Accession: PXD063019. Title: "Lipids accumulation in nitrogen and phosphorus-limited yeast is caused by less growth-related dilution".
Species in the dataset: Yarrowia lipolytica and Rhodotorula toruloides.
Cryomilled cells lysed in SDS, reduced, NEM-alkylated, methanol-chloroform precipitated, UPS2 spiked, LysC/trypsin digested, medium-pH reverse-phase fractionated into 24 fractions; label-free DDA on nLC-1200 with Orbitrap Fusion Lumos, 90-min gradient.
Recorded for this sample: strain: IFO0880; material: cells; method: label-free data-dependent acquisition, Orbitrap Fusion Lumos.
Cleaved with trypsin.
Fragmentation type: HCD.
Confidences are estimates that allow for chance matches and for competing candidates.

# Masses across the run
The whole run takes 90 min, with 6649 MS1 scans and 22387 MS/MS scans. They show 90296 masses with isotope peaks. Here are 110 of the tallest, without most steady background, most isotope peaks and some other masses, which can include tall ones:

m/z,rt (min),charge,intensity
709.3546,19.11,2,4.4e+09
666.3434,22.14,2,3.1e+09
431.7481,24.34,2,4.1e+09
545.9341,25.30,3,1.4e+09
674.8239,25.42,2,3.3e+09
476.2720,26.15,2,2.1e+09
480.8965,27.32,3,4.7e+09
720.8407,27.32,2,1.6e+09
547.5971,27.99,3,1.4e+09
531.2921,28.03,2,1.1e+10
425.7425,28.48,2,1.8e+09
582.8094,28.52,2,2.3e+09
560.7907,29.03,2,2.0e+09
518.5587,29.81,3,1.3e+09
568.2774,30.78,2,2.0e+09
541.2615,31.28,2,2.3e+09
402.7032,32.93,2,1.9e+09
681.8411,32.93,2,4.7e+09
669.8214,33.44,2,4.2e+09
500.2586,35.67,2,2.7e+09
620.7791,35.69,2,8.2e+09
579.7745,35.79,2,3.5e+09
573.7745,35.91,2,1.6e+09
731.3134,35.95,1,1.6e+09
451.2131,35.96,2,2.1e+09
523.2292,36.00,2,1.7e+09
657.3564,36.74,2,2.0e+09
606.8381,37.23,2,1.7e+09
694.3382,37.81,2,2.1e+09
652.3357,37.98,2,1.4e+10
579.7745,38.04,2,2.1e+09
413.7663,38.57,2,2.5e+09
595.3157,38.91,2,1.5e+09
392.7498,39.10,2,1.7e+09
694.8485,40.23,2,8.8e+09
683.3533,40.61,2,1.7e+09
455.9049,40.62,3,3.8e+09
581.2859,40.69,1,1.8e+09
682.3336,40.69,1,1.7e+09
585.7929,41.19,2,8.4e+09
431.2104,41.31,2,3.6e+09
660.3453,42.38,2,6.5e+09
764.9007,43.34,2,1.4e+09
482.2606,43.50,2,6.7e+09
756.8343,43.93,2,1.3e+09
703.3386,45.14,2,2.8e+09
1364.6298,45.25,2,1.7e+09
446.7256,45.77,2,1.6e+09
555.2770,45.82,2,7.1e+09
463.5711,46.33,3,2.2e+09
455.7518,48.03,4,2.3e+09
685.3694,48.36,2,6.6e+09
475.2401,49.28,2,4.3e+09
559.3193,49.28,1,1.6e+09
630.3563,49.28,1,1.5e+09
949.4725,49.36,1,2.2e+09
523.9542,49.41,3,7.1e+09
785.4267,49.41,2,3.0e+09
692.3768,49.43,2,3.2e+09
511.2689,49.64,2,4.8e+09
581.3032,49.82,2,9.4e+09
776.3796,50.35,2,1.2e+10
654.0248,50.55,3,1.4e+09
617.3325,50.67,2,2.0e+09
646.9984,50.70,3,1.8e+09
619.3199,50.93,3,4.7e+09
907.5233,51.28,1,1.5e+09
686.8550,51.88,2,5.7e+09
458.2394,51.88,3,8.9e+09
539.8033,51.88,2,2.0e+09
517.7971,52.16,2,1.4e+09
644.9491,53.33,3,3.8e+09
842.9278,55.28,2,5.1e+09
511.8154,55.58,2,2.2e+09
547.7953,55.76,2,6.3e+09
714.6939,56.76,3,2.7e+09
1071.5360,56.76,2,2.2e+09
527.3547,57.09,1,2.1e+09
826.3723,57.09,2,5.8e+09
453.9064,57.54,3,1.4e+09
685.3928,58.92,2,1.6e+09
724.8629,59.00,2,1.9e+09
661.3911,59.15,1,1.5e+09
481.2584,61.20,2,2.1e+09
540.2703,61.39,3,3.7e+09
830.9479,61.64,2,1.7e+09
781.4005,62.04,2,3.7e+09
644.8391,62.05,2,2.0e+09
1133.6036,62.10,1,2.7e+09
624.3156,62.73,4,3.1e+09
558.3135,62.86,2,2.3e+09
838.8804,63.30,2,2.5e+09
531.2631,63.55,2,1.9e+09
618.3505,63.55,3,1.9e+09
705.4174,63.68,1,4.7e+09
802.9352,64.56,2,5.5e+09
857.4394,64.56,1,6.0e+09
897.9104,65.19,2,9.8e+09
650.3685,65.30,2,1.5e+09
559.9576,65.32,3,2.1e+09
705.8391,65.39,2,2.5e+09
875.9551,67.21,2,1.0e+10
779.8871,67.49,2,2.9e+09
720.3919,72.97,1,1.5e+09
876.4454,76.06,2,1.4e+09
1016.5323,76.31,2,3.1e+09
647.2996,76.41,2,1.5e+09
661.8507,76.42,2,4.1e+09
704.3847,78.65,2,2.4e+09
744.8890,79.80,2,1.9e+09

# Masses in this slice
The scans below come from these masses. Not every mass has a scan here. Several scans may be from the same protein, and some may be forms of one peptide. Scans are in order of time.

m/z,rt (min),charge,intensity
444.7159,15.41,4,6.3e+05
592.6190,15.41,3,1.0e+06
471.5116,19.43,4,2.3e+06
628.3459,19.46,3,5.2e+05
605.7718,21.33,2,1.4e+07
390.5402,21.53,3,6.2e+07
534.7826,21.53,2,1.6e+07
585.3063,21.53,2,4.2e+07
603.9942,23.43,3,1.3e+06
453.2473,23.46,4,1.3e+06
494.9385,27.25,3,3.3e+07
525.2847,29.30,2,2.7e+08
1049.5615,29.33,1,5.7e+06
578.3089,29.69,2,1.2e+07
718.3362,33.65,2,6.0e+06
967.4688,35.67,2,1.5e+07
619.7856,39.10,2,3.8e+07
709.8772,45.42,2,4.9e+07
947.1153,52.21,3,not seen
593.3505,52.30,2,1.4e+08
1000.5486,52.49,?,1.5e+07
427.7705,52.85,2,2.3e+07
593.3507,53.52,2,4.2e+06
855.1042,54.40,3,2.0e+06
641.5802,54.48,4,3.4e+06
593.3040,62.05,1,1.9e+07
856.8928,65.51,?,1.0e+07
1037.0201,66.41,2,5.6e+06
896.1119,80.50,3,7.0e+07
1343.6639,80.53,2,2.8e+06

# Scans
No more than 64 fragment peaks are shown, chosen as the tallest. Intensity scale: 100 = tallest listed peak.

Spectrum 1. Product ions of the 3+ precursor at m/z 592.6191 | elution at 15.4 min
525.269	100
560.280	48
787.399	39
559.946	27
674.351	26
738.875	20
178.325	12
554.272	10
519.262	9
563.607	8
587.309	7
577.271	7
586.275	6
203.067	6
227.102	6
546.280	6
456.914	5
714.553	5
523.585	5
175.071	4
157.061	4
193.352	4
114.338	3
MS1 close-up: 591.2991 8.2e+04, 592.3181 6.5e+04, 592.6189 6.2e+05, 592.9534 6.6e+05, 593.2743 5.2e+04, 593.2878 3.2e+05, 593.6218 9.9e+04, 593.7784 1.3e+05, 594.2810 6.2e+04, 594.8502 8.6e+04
Candidates, best first:
  SDPESSHESAPALHRR (0.90)
Annotated peaks:
a(2) 175.071
b(2) 203.067
y(14) 3+ 525.269
y(15) 3+ 563.607
y(10) 2+ 587.309
y(12) 2+ 674.351
y(13) 2+ 738.875
y(14) 2+ 787.399

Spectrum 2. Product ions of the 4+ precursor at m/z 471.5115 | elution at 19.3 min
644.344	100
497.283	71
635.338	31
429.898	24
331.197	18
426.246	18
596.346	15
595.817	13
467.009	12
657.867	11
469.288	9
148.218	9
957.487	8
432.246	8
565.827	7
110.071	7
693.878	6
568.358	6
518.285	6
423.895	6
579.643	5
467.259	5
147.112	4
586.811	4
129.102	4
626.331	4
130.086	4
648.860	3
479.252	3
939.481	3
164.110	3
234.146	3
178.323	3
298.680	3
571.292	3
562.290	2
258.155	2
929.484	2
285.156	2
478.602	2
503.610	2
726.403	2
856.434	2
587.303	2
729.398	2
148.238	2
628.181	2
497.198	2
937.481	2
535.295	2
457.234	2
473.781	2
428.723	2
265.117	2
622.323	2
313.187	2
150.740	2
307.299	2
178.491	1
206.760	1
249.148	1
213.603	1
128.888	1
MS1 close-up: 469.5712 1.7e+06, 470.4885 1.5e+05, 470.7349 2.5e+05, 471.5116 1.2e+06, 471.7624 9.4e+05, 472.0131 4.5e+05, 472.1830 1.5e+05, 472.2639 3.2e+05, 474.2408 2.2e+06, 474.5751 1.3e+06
Candidates, best first:
  RTPAAVPPRPSPSHTPSK (0.99)
Annotated peaks:
imm. H 110.071
y(1)-H2O 129.102
y(1)-NH3 130.086
y(1) 147.112
y(2) 234.146
b(5) 2+ 249.148
b(2) 258.155
y(5) 2+ 285.156
b(6) 2+ 298.680
y(3)-H2O 313.187
y(3) 331.197
b(4) 426.246
y(12) 3+ 429.898
y(4) 432.246
precursor-H2O 4+ 467.009
precursor-NH3 4+ 467.259
a(5) 469.288
b(9) 2+ 473.781
b(5) 497.283
b(15) 3+ 518.285
internal-PPRPS 535.295
b(11) 2+ 565.827
a(6) 568.358
b(17) 3+ 579.643
y(11)-H2O 2+ 586.811
y(11)-NH3 2+ 587.303
y(11) 2+ 595.817
b(6) 596.346
y(12)-H2O 2+ 635.338
y(12) 2+ 644.344
b(13)-H2O 2+ 648.860
b(13) 2+ 657.867
y(13) 2+ 693.878
b(14) 2+ 726.403
y(14) 2+ 729.398
y(9) 937.481

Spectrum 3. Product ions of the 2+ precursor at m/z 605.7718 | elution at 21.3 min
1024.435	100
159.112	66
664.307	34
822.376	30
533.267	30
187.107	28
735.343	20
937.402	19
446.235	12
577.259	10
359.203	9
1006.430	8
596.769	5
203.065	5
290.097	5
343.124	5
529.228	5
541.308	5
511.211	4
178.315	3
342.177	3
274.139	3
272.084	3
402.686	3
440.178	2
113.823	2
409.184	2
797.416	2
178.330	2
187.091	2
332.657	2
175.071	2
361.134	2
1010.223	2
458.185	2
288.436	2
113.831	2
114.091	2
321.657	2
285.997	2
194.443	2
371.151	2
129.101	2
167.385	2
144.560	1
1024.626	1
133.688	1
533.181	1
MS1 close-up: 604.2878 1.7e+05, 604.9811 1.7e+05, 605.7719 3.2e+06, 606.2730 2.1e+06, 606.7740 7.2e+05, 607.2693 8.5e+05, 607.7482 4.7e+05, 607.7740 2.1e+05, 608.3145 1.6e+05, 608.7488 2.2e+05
Candidates, best first:
  SVSDSAMSSPSR (0.99)
Annotated peaks:
a(2) 159.112
internal-SS 175.071
b(2) 187.107
internal-SD 203.065
b(3) 274.139
internal-SDS 290.097
y(6) 2+ 332.657
y(3)-NH3 342.177
y(3) 359.203
internal-SDSA 361.134
b(4)-H2O 371.151
y(8)-H2O 2+ 402.686
y(4) 446.235
b(5)-H2O 458.185
b(6)-H2O 529.228
y(5) 533.267
precursor-H2O 2+ 596.769
y(6) 664.307
y(7) 735.343
y(8) 822.376
y(9) 937.402
y(10)-H2O 1006.430
y(10) 1024.435

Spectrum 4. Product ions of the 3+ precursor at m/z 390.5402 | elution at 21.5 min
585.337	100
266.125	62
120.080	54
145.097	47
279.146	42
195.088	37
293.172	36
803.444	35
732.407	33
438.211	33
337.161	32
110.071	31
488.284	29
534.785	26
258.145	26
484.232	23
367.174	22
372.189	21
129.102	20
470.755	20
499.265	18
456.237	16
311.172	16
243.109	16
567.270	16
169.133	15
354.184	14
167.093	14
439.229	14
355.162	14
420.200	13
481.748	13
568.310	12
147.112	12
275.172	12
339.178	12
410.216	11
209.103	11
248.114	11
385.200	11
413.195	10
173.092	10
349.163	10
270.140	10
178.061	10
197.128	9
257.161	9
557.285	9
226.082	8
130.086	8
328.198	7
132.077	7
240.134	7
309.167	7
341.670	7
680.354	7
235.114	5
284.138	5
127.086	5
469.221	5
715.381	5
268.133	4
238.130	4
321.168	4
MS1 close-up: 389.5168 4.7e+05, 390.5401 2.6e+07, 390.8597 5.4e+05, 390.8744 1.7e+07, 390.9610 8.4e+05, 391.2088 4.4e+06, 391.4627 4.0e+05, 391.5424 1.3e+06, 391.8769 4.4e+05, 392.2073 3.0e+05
Candidates, best first:
  TAGHAFPVNQK (0.99)
Annotated peaks:
imm. H 110.071
imm. F 120.080
y(1)-H2O 129.102
y(1)-NH3 130.086
a(2) 145.097
y(1) 147.112
internal-GH-CO 167.093
internal-PV-CO 169.133
b(2) 173.092
internal-GH 195.088
internal-PV 197.128
internal-HA 209.103
internal-NQ 243.109
y(2)-H2O 257.161
y(2)-NH3 258.145
internal-AGH 266.125
y(2) 275.172
b(6)-H2O 2+ 284.138
y(5) 2+ 293.172
internal-PVN 311.172
internal-AGHA 337.161
a(4) 339.178
b(7) 2+ 341.670
b(4)-H2O 349.163
b(4) 367.174
y(3)-NH3 372.189
a(5) 410.216
internal-GHAF 413.195
b(5)-H2O 420.200
b(5) 438.211
internal-PVNQ 439.229
y(8) 2+ 470.755
y(4) 488.284
y(9) 2+ 499.265
y(10) 2+ 534.785
b(6)-H2O 567.270
y(5)-NH3 568.310
y(5) 585.337
y(6)-NH3 715.381
y(6) 732.407
y(7) 803.444

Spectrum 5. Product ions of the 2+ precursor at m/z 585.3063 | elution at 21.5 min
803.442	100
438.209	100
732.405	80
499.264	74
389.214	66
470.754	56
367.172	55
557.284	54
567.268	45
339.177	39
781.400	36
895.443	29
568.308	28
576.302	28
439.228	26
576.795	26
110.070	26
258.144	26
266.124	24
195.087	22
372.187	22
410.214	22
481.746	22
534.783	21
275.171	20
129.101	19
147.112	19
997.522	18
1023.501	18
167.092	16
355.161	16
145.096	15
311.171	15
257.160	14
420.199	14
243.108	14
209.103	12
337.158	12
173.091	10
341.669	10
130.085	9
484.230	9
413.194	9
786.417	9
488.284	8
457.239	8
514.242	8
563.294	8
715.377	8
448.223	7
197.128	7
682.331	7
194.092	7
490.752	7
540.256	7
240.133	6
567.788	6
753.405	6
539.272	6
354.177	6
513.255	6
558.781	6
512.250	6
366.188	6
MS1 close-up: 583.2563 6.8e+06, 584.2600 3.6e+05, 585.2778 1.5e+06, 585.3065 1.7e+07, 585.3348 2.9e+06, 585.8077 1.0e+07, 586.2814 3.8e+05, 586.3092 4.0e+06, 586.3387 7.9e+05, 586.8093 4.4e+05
The same neutral mass as scan 4, at another charge and at about the same time. The peaks in common include scan 4's y(1), y(2), y(4), y(6), y(7), y(8) 2+, y(9) 2+ and y(10) 2+.
Candidates, best first:
  TAGHAFPVNQK (0.98)
Annotated peaks:
imm. H 110.070
y(1)-H2O 129.101
y(1)-NH3 130.085
a(2) 145.096
y(1) 147.112
internal-GH-CO 167.092
b(2) 173.091
internal-GH 195.087
internal-PV 197.128
internal-HA 209.103
internal-NQ 243.108
y(2)-H2O 257.160
y(2)-NH3 258.144
internal-AGH 266.124
y(2) 275.171
internal-PVN 311.171
a(4) 339.177
b(7) 2+ 341.669
b(4) 367.172
y(3)-NH3 372.187
y(3) 389.214
a(5) 410.214
internal-GHAF 413.194
b(5)-H2O 420.199
b(5) 438.209
internal-PVNQ 439.228
b(9) 2+ 448.223
y(8) 2+ 470.754
y(4) 488.284
y(9)-NH3 2+ 490.752
y(9) 2+ 499.264
b(10) 2+ 512.250
y(10) 2+ 534.783
b(6)-H2O 567.268
y(5)-NH3 568.308
precursor-H2O 2+ 576.302
precursor-NH3 2+ 576.795
b(7) 682.331
y(6)-NH3 715.377
y(6) 732.405
a(8) 753.405
b(8) 781.400
y(7)-NH3 786.417
y(7) 803.442
b(9) 895.443
y(9) 997.522
b(10) 1023.501

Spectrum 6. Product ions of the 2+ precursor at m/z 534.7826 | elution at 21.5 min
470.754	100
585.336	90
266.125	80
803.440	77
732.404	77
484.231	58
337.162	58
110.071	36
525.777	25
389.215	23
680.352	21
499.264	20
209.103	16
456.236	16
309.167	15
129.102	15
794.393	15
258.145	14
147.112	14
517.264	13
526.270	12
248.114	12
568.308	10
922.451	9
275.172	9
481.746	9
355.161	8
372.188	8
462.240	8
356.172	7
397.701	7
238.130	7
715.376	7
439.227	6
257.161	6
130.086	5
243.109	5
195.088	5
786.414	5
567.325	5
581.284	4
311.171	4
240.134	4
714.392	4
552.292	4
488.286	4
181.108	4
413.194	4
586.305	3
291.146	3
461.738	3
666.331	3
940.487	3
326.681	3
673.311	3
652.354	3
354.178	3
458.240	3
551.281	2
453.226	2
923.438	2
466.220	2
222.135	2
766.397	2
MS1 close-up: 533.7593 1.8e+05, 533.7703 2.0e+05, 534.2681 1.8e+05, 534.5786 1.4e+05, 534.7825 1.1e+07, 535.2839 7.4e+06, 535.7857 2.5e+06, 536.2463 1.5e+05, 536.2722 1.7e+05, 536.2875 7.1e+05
Compared with scan 5, this peptide measures about 101.05 Da lighter. The two peak together, so the shorter may have broken off the longer in the ion source. The peaks in common include scan 5's y(1), y(2), y(3), y(4), y(6), y(7), y(8) 2+ and y(9) 2+. Moved by the same mass, divided by the ion's charge: that scan's b(4) to 266.125 (b(3) here), b(5) to 337.162 (b(4) here), b(7) to 581.284 (b(6) here), b(7) 2+ to 291.146 (b(6) 2+ here), b(8) to 680.352 (b(7) here).
Candidates, best first:
  AGHAFPVNQK (0.99)
Annotated peaks:
imm. H 110.071
y(1)-H2O 129.102
y(1)-NH3 130.086
y(1) 147.112
internal-HA-CO 181.108
internal-GH 195.088
internal-HA 209.103
a(3) 238.130
internal-NQ 243.109
b(3)-H2O 248.114
y(2)-H2O 257.161
y(2)-NH3 258.145
b(3) 266.125
y(2) 275.172
b(6) 2+ 291.146
a(4) 309.167
internal-PVN 311.171
b(4) 337.162
internal-HAF 356.172
y(3)-NH3 372.188
y(3) 389.215
b(8) 2+ 397.701
internal-GHAF 413.194
internal-PVNQ 439.227
internal-HAFP 453.226
a(5) 456.236
internal-FPVN 458.240
y(8)-NH3 2+ 462.240
b(5)-H2O 466.220
y(8) 2+ 470.754
b(5) 484.231
y(4) 488.286
y(9) 2+ 499.264
precursor-H2O 2+ 525.777
precursor-NH3 2+ 526.270
y(5)-NH3 568.308
b(6) 581.284
y(5) 585.336
a(7) 652.354
b(7) 680.352
y(6)-NH3 715.376
y(6) 732.404
a(8) 766.397
y(7)-NH3 786.414
b(8) 794.393
y(7) 803.440
b(9) 922.451

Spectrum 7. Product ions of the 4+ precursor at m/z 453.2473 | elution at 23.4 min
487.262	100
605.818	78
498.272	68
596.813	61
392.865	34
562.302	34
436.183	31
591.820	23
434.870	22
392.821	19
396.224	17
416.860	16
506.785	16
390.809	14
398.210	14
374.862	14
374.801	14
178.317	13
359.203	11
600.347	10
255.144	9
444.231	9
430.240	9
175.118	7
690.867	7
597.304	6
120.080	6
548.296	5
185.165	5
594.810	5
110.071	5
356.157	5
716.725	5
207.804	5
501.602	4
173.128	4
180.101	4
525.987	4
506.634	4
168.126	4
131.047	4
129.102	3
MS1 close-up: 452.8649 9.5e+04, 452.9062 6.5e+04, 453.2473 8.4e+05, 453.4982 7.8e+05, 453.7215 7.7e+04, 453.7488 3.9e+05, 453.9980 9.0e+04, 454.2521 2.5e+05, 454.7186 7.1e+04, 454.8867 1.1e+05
Candidates, best first:
  RLRPAQSADQSLGASPR (0.90)
Annotated peaks:
y(1) 175.118
y(2)-NH3 255.144
y(3) 359.203
y(4) 430.240
y(5) 487.262
b(9) 2+ 498.272
b(10) 2+ 562.302
b(11)-H2O 2+ 596.813
b(11)-NH3 2+ 597.304
y(6) 600.347
b(11) 2+ 605.818
b(13) 2+ 690.867

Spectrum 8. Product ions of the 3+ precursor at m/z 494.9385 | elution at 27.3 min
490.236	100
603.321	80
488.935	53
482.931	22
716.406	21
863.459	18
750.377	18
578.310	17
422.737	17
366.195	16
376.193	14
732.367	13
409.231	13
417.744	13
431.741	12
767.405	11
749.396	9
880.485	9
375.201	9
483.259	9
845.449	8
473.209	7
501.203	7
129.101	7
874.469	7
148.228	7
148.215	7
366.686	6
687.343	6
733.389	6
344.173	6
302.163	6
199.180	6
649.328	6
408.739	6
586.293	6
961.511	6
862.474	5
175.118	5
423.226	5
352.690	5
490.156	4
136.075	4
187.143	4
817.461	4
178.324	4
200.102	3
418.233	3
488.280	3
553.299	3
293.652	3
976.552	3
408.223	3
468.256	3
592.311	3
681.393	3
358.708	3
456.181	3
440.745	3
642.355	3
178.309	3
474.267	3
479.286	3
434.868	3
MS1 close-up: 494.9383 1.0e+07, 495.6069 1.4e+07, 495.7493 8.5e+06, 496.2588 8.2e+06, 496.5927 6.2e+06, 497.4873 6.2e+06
Candidates, best first:
  QAKPPSGTLINSNR (0.99)
Annotated peaks:
y(1) 175.118
b(2) 200.102
y(5)-NH3 2+ 293.652
y(5) 2+ 302.163
y(6) 2+ 358.708
b(8)-H2O 2+ 375.201
y(3) 376.193
b(4)-NH3 408.223
y(7) 2+ 409.231
b(9)-H2O 2+ 431.741
b(9) 2+ 440.745
y(4)-NH3 473.209
b(10)-H2O 2+ 488.280
precursor-H2O 3+ 488.935
y(4) 490.236
internal-PPSGTL 553.299
y(11) 2+ 578.310
y(5)-NH3 586.293
b(6)-NH3 592.311
y(5) 603.321
y(12) 2+ 642.355
b(7)-NH3 649.328
y(6) 716.406
b(8)-H2O 749.396
b(8)-NH3 750.377
b(8) 767.405
y(7) 817.461
b(9)-H2O 862.474
b(9)-NH3 863.459
y(8) 874.469
b(9) 880.485
y(9) 961.511
b(10)-NH3 976.552

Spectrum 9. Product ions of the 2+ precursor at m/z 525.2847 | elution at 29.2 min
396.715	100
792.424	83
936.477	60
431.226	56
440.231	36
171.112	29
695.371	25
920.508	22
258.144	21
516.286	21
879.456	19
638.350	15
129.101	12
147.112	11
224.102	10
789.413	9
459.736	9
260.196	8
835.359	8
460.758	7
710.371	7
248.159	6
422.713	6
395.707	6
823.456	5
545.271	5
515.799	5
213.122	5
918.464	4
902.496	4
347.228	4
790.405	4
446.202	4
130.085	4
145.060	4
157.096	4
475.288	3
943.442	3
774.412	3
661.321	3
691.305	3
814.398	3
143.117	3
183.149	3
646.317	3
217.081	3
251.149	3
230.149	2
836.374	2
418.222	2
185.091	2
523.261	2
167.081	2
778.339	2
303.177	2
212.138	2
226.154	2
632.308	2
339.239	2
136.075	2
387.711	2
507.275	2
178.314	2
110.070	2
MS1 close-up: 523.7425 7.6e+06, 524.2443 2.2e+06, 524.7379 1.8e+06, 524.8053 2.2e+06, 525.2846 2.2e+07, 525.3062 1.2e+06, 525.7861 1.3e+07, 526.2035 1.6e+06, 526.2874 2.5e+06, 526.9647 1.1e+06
Candidates, best first:
  IGSPGYQVTK (0.99)
Annotated peaks:
y(1)-H2O 129.101
y(1)-NH3 130.085
imm. Y 136.075
a(2) 143.117
internal-GS 145.060
y(1) 147.112
internal-SP-CO 157.096
internal-SP-H2O 167.081
b(2) 171.112
internal-SP 185.091
a(3) 230.149
y(2) 248.159
b(3) 258.144
y(3) 347.228
y(7)-H2O 2+ 387.711
y(7) 2+ 396.715
y(8)-H2O 2+ 431.226
y(8) 2+ 440.231
internal-PGYQ 446.202
y(9)-H2O 2+ 459.736
y(4) 475.288
internal-PGYQV 545.271
y(5) 638.350
internal-PGYQVT 646.317
y(6) 695.371
y(7)-H2O 774.412
y(7) 792.424
y(8) 879.456
y(9)-H2O 918.464
y(9) 936.477

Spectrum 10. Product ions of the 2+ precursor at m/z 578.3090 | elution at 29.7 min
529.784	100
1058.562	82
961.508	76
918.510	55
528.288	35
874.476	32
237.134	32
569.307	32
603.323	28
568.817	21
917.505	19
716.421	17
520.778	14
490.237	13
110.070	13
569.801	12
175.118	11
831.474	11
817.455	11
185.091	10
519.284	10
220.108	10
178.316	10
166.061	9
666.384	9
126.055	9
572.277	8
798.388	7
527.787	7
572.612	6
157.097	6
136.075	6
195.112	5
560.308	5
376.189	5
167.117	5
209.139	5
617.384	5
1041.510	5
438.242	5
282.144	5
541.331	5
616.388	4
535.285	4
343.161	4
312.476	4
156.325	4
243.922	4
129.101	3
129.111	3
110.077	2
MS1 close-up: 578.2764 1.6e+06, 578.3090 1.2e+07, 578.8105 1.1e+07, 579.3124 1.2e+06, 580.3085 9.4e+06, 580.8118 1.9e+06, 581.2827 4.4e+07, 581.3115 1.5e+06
Against scan 8, this peptide measures about 327.19 Da lighter. The peaks in common include that scan's y(1), y(4), y(5), y(7), y(8) and y(9).
Candidates, best first:
  PPSGTLINSNR (0.99)
Annotated peaks:
internal-PS-CO 157.097
a(2) 167.117
y(1) 175.118
internal-PS 185.091
b(2) 195.112
b(3) 282.144
internal-PSGT 343.161
y(4) 490.237
y(10)-H2O 2+ 520.778
y(10) 2+ 529.784
b(6)-H2O 535.285
precursor-H2O 2+ 569.307
precursor-NH3 2+ 569.801
y(5) 603.323
b(7) 666.384
y(7) 817.455
y(8) 874.476
y(9) 961.508
y(10) 1058.562

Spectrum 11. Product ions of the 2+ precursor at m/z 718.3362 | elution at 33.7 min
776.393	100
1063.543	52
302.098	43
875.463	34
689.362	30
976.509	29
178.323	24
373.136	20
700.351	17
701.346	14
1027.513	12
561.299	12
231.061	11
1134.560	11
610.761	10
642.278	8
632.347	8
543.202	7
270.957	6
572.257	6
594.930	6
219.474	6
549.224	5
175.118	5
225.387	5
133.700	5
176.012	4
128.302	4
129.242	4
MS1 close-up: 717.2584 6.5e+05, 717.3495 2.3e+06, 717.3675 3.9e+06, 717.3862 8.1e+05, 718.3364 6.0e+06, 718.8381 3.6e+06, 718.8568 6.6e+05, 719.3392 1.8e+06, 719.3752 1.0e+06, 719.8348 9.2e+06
Candidates, best first:
  DDAASTVSGATGVER (0.99)
Annotated peaks:
y(1) 175.118
b(2) 231.061
b(3) 302.098
b(4) 373.136
b(6)-H2O 543.202
y(5) 561.299
y(6) 632.347
b(7)-H2O 642.278
y(7) 689.362
y(8) 776.393
y(9) 875.463
y(10) 976.509
y(11) 1063.543

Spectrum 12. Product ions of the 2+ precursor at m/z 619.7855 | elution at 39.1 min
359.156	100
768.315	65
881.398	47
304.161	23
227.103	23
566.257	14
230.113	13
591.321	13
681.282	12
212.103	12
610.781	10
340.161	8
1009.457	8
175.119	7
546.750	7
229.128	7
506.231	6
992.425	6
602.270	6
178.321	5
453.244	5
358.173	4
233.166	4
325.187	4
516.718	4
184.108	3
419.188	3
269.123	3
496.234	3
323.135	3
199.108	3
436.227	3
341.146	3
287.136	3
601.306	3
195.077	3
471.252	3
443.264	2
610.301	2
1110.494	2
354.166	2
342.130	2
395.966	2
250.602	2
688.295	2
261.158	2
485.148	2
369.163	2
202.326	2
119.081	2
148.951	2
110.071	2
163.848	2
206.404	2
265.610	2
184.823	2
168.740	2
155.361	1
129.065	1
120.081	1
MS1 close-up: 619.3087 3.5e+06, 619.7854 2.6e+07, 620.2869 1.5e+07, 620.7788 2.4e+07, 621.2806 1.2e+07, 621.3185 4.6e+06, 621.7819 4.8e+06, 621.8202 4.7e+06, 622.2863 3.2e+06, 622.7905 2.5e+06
Candidates, best first:
  AGTQLSDFDER (0.99)
Annotated peaks:
imm. F 120.081
b(2) 129.065
y(1) 175.119
b(3)-H2O 212.103
b(3) 230.113
y(2)-NH3 287.136
y(2) 304.161
b(4)-H2O 340.161
y(5) 2+ 341.146
b(4) 358.173
y(3) 419.188
a(5) 443.264
b(5)-H2O 453.244
b(5) 471.252
y(9)-H2O 2+ 546.750
y(4) 566.257
precursor-H2O 2+ 610.781
y(5) 681.282
y(6) 768.315
y(7) 881.398
y(8)-NH3 992.425
y(8) 1009.457
y(9) 1110.494

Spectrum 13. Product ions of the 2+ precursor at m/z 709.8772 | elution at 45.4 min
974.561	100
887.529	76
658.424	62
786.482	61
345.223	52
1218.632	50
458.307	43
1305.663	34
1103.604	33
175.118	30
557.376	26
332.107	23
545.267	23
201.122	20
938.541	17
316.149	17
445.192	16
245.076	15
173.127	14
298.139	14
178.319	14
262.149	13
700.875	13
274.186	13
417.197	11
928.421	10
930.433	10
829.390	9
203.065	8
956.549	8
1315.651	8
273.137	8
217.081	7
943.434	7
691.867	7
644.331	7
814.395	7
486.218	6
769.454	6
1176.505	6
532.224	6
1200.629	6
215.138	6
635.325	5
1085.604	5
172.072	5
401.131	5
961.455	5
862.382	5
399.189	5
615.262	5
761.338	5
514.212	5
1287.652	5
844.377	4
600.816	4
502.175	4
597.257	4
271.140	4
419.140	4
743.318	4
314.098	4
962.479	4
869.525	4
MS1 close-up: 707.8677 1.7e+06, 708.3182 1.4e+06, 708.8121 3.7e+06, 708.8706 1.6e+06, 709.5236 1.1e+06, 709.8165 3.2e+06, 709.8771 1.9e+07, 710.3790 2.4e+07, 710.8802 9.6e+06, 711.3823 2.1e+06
Candidates, best first:
  LSDESTQTVIAVR (0.99)
Annotated peaks:
a(2) 173.127
y(1) 175.118
b(2) 201.122
internal-SD 203.065
internal-ES 217.081
internal-DE 245.076
y(2) 274.186
b(3)-H2O 298.139
internal-SDE-H2O 314.098
b(3) 316.149
internal-SDE 332.107
y(3) 345.223
a(4) 417.197
internal-SDES 419.140
b(4) 445.192
y(4) 458.307
b(5)-H2O 514.212
b(5) 532.224
y(5) 557.376
y(11)-H2O 2+ 600.816
b(6)-H2O 615.262
y(12)-H2O 2+ 644.331
y(6) 658.424
precursor-H2O 2+ 700.875
b(7)-H2O 743.318
y(7)-NH3 769.454
y(7) 786.482
b(8) 862.382
y(8)-H2O 869.525
y(8) 887.529
b(9)-H2O 943.434
y(9)-H2O 956.549
b(9) 961.455
y(9) 974.561
y(10) 1103.604
y(11)-H2O 1200.629
y(11) 1218.632
y(12)-H2O 1287.652
y(12) 1305.663

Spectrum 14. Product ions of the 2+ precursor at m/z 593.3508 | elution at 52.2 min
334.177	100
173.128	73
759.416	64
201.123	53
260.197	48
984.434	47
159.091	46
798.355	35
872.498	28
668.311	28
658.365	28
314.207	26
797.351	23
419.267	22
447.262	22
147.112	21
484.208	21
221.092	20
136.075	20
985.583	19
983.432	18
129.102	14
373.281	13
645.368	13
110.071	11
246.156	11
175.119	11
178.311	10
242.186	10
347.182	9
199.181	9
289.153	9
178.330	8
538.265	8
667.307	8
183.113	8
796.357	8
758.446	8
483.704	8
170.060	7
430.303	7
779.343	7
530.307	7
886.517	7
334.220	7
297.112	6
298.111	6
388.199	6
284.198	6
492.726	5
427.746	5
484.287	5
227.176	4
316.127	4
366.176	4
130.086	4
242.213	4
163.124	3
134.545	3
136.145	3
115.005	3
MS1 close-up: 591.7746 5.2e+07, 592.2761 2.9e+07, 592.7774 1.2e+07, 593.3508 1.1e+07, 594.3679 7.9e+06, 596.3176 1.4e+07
Candidates, best first:
  TVLITGAGAGLGR (0.90)
Annotated peaks:
a(2) 173.128
y(1) 175.119
b(2)-H2O 183.113
b(2) 201.123
b(3) 314.207
y(10)-H2O 2+ 427.746
y(11)-H2O 2+ 484.287
y(6) 530.307
y(8) 658.365
y(9) 759.416
y(10) 872.498
y(11) 985.583

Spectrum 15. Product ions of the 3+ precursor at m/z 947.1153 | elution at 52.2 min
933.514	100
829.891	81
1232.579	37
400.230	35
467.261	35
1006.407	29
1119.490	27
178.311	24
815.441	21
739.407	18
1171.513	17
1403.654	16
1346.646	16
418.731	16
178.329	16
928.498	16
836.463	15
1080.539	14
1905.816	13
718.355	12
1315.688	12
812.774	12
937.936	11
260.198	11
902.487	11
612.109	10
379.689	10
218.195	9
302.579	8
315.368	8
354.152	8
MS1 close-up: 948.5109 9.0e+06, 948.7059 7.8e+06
Candidates, best first:
  RETDASGSSDLLGGGPSGGGM[Oxidation]PPPLEPQR with an M+1 precursor (0.85)
  something unlisted (0.15)
Annotated peaks:
y(3) 400.230
y(7) 2+ 418.731
y(8) 2+ 467.261
y(14) 2+ 718.355
y(6) 739.407
y(7) 836.463
y(8) 933.514
b(10) 1006.407
y(9) 1080.539
b(11) 1119.490
b(12) 1232.579
b(15) 1403.654
b(21) 1905.816

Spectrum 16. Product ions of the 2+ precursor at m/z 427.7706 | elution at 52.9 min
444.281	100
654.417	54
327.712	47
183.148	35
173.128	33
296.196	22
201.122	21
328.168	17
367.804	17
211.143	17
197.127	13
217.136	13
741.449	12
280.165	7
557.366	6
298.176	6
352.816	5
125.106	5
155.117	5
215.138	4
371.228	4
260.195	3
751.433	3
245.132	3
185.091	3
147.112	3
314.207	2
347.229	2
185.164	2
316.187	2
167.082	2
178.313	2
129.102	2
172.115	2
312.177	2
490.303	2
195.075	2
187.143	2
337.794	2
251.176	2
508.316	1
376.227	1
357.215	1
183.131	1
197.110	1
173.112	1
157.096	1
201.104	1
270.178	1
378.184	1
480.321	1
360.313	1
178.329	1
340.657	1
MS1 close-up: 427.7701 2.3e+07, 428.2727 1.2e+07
Candidates, best first:
  LSPIPSLK (0.98)
Annotated peaks:
y(1)-H2O 129.102
y(1) 147.112
internal-SP-CO 157.096
internal-SP-H2O 167.082
a(2) 173.128
internal-PI-CO 183.148
internal-SP 185.091
b(2) 201.122
internal-PI 211.143
y(2) 260.195
a(3) 270.178
b(3)-H2O 280.165
b(3) 298.176
y(6) 2+ 327.712
y(3) 347.229
y(7) 2+ 371.228
y(4) 444.281
a(5) 480.321
b(5)-H2O 490.303
b(5) 508.316
y(5) 557.366
y(6) 654.417
y(7) 741.449

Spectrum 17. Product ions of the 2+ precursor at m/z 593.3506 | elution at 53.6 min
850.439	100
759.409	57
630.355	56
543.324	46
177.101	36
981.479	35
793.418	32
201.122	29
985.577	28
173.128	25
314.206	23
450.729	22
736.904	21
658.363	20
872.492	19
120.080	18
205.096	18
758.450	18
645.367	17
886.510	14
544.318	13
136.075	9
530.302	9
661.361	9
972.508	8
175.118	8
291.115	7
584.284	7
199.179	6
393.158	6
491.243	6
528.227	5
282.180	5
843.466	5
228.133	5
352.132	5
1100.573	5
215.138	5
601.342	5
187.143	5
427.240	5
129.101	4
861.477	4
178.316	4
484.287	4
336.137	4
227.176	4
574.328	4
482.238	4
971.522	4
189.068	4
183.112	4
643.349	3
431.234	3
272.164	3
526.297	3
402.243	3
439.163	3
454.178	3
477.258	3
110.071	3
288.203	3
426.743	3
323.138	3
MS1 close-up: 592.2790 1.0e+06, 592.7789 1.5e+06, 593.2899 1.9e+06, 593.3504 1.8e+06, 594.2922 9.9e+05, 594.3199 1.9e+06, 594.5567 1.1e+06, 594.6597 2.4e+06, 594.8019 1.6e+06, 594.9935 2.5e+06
The same precursor as scan 14. Recurring here: scan 14's b(2), b(3), y(1), y(6), y(8), y(9), y(10) and y(11).
Candidates, best first:
  TVLITGAGAGLGR (0.99)
Annotated peaks:
a(2) 173.128
y(1) 175.118
b(2)-H2O 183.112
b(2) 201.122
internal-GLG 228.133
b(3) 314.206
y(4) 402.243
y(11)-H2O 2+ 484.287
y(6) 530.302
y(7) 601.342
y(8) 658.363
y(9) 759.409
y(10) 872.492
y(11) 985.577
Probable second peptide in the scan: GFMGYSPGTIR, charge 2, m/z 593.29; its peaks: b(2) 205.096, y(2) 288.203, b(3) 336.137, b(4) 393.158, y(5) 543.324, y(6) 630.355, y(7) 793.418, y(8) 850.439, y(9) 981.479

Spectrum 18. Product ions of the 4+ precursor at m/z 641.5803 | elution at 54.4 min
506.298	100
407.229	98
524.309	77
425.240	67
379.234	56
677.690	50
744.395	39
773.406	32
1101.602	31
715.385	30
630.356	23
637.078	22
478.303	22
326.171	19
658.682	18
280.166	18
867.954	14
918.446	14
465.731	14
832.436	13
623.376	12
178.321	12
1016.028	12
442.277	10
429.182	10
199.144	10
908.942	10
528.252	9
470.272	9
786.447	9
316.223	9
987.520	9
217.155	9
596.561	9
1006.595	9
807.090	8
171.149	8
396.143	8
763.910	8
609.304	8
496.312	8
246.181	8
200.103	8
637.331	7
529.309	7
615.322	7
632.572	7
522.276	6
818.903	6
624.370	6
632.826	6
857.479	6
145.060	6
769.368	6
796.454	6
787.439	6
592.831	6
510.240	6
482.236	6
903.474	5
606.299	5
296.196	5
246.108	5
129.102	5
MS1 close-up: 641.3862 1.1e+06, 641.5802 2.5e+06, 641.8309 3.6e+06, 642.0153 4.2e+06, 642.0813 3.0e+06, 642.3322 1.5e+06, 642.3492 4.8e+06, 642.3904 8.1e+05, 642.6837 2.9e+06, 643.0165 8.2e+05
Candidates, best first:
  SGTSSLGPAAAHGRPDPFAGVTSPGLR (0.99)
Annotated peaks:
b(2) 145.060
b(3) 246.108
y(4) 442.277
y(5) 529.309
y(6) 630.356
precursor-H2O 4+ 637.078
precursor-NH3 4+ 637.331
y(20) 3+ 658.682
y(21) 3+ 677.690
y(22) 3+ 715.385
y(23) 3+ 744.395
y(15) 2+ 763.910
y(24) 3+ 773.406
y(8) 786.447
y(25) 3+ 807.090
y(16) 2+ 832.436
y(9) 857.479
y(17) 2+ 867.954
y(18) 2+ 903.474
b(20)-H2O 2+ 908.942
y(20) 2+ 987.520
y(21) 2+ 1016.028
y(11) 1101.602

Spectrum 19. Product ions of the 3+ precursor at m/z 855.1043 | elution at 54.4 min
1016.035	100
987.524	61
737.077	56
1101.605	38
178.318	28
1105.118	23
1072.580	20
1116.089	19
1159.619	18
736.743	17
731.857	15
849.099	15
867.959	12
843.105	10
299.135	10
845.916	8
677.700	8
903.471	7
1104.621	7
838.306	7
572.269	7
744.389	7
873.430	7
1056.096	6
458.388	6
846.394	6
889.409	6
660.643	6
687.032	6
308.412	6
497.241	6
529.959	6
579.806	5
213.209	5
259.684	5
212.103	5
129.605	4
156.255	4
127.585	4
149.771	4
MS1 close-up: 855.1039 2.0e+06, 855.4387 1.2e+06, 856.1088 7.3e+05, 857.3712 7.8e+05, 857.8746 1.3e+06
The same neutral mass as scan 18, at another charge and at about the same time. Shared peaks include that scan's y(11), y(17) 2+, y(18) 2+, y(20) 2+ and y(21) 2+.
Candidates, best first:
  SGTSSLGPAAAHGRPDPFAGVTSPGLR (0.90)
Annotated peaks:
b(7)-H2O 572.269
b(16) 2+ 731.857
precursor-H2O 3+ 849.099
y(17) 2+ 867.959
y(18) 2+ 903.471
y(20) 2+ 987.524
y(21) 2+ 1016.035
y(22) 2+ 1072.580
y(11) 1101.605
y(23) 2+ 1116.089
y(24) 2+ 1159.619

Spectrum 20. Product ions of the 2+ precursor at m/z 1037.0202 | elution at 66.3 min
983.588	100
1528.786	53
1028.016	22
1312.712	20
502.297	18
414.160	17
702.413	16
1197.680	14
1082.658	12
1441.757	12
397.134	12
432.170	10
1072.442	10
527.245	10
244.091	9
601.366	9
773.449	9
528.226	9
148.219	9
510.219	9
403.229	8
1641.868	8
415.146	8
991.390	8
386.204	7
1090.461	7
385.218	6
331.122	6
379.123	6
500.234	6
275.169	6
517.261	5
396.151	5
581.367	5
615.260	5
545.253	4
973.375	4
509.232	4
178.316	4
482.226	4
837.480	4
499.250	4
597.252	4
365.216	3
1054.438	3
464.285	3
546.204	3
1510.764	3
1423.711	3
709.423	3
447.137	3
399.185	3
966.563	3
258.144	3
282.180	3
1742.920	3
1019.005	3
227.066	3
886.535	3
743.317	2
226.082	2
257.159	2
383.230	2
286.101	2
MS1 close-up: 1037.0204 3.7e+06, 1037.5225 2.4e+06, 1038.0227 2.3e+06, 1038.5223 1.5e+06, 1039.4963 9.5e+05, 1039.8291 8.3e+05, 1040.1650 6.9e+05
Candidates, best first:
  QDSTISEDDVPLATVVQQK (0.99)
Annotated peaks:
b(2)-H2O 226.082
b(2)-NH3 227.066
b(2) 244.091
y(2)-H2O 257.159
y(2)-NH3 258.144
y(2) 275.169
internal-PLA 282.180
b(3) 331.122
internal-PLAT 383.230
y(3)-H2O 385.218
y(3)-NH3 386.204
y(3) 403.229
b(4)-H2O 414.160
b(4)-NH3 415.146
b(4) 432.170
internal-SEDD 447.137
y(4) 502.297
a(5) 517.261
b(5)-H2O 527.245
b(5)-NH3 528.226
b(5) 545.253
internal-PLATVV 581.367
y(5) 601.366
b(6)-NH3 615.260
y(6) 702.413
b(7)-H2O 743.317
y(7) 773.449
y(8) 886.535
y(9)-NH3 966.563
b(9)-H2O 973.375
y(9) 983.588
b(9) 991.390
precursor-H2O 2+ 1028.016
b(10)-H2O 1072.442
y(10) 1082.658
b(10) 1090.461
y(11) 1197.680
y(12) 1312.712
y(13) 1441.757
y(14)-H2O 1510.764
y(14) 1528.786
y(15) 1641.868
y(16) 1742.920

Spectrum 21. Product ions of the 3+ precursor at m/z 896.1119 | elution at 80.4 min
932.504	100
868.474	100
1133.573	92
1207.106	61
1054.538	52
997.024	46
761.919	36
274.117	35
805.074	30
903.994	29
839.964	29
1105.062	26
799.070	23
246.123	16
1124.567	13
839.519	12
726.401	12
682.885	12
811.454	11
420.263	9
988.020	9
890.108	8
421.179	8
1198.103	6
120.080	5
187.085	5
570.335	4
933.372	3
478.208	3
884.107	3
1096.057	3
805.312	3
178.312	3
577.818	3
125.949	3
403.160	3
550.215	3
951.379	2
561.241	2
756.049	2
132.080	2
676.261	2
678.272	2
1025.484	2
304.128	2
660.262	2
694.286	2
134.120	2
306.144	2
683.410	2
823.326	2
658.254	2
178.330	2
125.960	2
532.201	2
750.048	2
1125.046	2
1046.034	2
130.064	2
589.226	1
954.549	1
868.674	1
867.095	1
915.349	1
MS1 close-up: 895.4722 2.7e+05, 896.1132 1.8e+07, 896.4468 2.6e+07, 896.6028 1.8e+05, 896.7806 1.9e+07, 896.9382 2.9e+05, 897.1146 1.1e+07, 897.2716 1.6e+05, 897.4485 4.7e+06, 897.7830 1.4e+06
Candidates, best first:
  SWFGTDEGAGGVASPIAEDLRPLQGR (0.99)
Annotated peaks:
imm. F 120.080
a(2) 246.123
b(2) 274.117
internal-FGT 306.144
y(7) 2+ 420.263
b(4) 478.208
b(5)-H2O 561.241
y(5) 570.335
y(10) 2+ 577.818
y(12) 2+ 682.885
b(6) 694.286
y(13) 2+ 726.401
y(23) 3+ 756.049
y(14) 2+ 761.919
y(24) 3+ 805.074
b(7)-H2O 805.312
y(15) 2+ 811.454
b(7) 823.326
y(7) 839.519
y(16) 2+ 839.964
y(25) 3+ 867.095
y(17) 2+ 868.474
precursor-H2O 3+ 890.108
y(18) 2+ 903.994
y(19) 2+ 932.504
b(9)-H2O 933.372
b(9) 951.379
y(8) 954.549
y(20)-H2O 2+ 988.020
y(20) 2+ 997.024
y(21)-NH3 2+ 1046.034
y(21) 2+ 1054.538
y(22)-H2O 2+ 1096.057
y(22) 2+ 1105.062
y(23)-H2O 2+ 1124.567
y(23) 2+ 1133.573
y(24)-H2O 2+ 1198.103
y(24) 2+ 1207.106

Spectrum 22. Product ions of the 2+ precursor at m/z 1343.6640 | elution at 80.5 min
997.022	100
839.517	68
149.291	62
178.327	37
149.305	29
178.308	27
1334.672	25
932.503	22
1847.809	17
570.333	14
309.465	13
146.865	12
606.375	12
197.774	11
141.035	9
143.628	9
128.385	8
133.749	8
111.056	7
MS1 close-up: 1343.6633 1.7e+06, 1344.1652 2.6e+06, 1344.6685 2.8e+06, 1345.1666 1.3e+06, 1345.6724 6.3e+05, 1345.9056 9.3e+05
Same neutral mass as scan 21, in a different charge state and at about the same time. Shared peaks include that scan's y(5), y(7), y(19) 2+ and y(20) 2+.
Candidates, best first:
  SWFGTDEGAGGVASPIAEDLRPLQGR (0.60)
  something unlisted (0.40)
Annotated peaks:
y(5) 570.333
y(7) 839.517
y(19) 2+ 932.503
y(20) 2+ 997.022
b(19) 1847.809

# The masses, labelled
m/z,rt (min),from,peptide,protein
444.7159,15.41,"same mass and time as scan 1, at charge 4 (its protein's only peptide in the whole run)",SDPESSHESAPALHRR,Golgi apparatus membrane protein TVP38 (A0A0K3C8S1) (rests on one peptide)
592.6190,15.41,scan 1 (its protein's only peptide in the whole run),SDPESSHESAPALHRR,Golgi apparatus membrane protein TVP38 (A0A0K3C8S1) (rests on one peptide)
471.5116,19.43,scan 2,RTPAAVPPRPSPSHTPSK,Uncharacterized protein (A0A2T0A7K0)
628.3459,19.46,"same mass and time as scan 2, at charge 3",RTPAAVPPRPSPSHTPSK,Uncharacterized protein (A0A2T0A7K0)
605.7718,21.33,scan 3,SVSDSAMSSPSR,BY PROTMAP: gi|342321174|gb|EGU13109.1| Proteophosphoglycan ppg4 [Rhodotorula glutinis ATCC 204091] (A0A0K3CKH1)
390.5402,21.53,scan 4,TAGHAFPVNQK,Putative multifunctional beta-oxidation protein (A0A2S9ZWJ2)
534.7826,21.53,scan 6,AGHAFPVNQK,Putative multifunctional beta-oxidation protein (A0A2S9ZWJ2)
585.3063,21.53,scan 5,TAGHAFPVNQK,Putative multifunctional beta-oxidation protein (A0A2S9ZWJ2)
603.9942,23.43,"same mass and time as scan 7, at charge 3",RLRPAQSADQSLGASPR,BY PROTMAP: gi|342321174|gb|EGU13109.1| Proteophosphoglycan ppg4 [Rhodotorula glutinis ATCC 204091] (A0A0K3CKH1)
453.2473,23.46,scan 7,RLRPAQSADQSLGASPR,BY PROTMAP: gi|342321174|gb|EGU13109.1| Proteophosphoglycan ppg4 [Rhodotorula glutinis ATCC 204091] (A0A0K3CKH1)
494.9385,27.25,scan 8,QAKPPSGTLINSNR,Muniscin C-terminal mu homology domain-domain containing protein (A0A2S9ZZ47)
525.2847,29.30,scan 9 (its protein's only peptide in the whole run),IGSPGYQVTK,BY PROTMAP: gi|342320986|gb|EGU12924.1| Splicing factor 3a [Rhodotorula glutinis ATCC 204091] (A0A0K3CEN4) (rests on one peptide)
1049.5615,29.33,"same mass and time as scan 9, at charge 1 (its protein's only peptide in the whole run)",IGSPGYQVTK,BY PROTMAP: gi|342320986|gb|EGU12924.1| Splicing factor 3a [Rhodotorula glutinis ATCC 204091] (A0A0K3CEN4) (rests on one peptide)
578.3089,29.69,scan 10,PPSGTLINSNR,Muniscin C-terminal mu homology domain-domain containing protein (A0A2S9ZZ47)
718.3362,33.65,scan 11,DDAASTVSGATGVER,Muniscin C-terminal mu homology domain-domain containing protein (A0A2S9ZZ47)
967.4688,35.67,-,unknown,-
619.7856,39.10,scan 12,AGTQLSDFDER,Muniscin C-terminal mu homology domain-domain containing protein (A0A2S9ZZ47)
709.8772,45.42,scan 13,LSDESTQTVIAVR,Uncharacterized protein (A0A2T0A7K0)
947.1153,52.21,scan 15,RETDASGSSDLLGGGPSGGGM[Oxidation]PPPLEPQR with an M+1 precursor,Muniscin C-terminal mu homology domain-domain containing protein (A0A2S9ZZ47)
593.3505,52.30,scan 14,TVLITGAGAGLGR,Putative multifunctional beta-oxidation protein (A0A2S9ZWJ2)
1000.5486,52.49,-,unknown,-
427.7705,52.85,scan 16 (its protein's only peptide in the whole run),LSPIPSLK,Ribosomal RNA-processing protein 8 (A0A0K3CK78) (rests on one peptide)
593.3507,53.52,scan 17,TVLITGAGAGLGR,Putative multifunctional beta-oxidation protein (A0A2S9ZWJ2)
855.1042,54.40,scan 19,SGTSSLGPAAAHGRPDPFAGVTSPGLR,Muniscin C-terminal mu homology domain-domain containing protein (A0A2S9ZZ47)
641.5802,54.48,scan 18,SGTSSLGPAAAHGRPDPFAGVTSPGLR,Muniscin C-terminal mu homology domain-domain containing protein (A0A2S9ZZ47)
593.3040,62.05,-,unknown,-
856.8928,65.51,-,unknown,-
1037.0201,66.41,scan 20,QDSTISEDDVPLATVVQQK,Muniscin C-terminal mu homology domain-domain containing protein (A0A2S9ZZ47)
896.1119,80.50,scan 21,SWFGTDEGAGGVASPIAEDLRPLQGR,Uncharacterized protein (A0A2T0A7K0)
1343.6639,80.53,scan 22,SWFGTDEGAGGVASPIAEDLRPLQGR (uncertain),"Uncharacterized protein (A0A2T0A7K0), if the peptide is right"

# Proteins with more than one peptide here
- Scans 2, 13 and 21: 3 peptides of Uncharacterized protein (AAT19DRAFT_15463, A0A2T0A7K0). These scans cover residues 179-209 and 339-364 of its 721 residues. Scan 22 may belong here too.
- Scans 3 and 7: 2 peptides of BY PROTMAP: gi|342321174|gb|EGU13109.1| Proteophosphoglycan ppg4 [Rhodotorula glutinis ATCC 204091] (FGENESH: predicted gene_12.185, A0A0K3CKH1). These scans cover residues 296-312 and 322-333 of its 435 residues.
- Scans 4, 5, 6, 14 and 17: 3 peptides of Putative multifunctional beta-oxidation protein (AAT19DRAFT_11362, A0A2S9ZWJ2). These scans cover residues 309-321 and 541-551 of its 890 residues.
- Scans 8, 10, 11, 12, 15, 18, 19 and 20: 7 peptides of Muniscin C-terminal mu homology domain-domain containing protein (AAT19DRAFT_10565, A0A2S9ZZ47). These scans cover residues 308-322, 404-432, 458-468, 618-636, 690-716 and 885-898 of its 974 residues.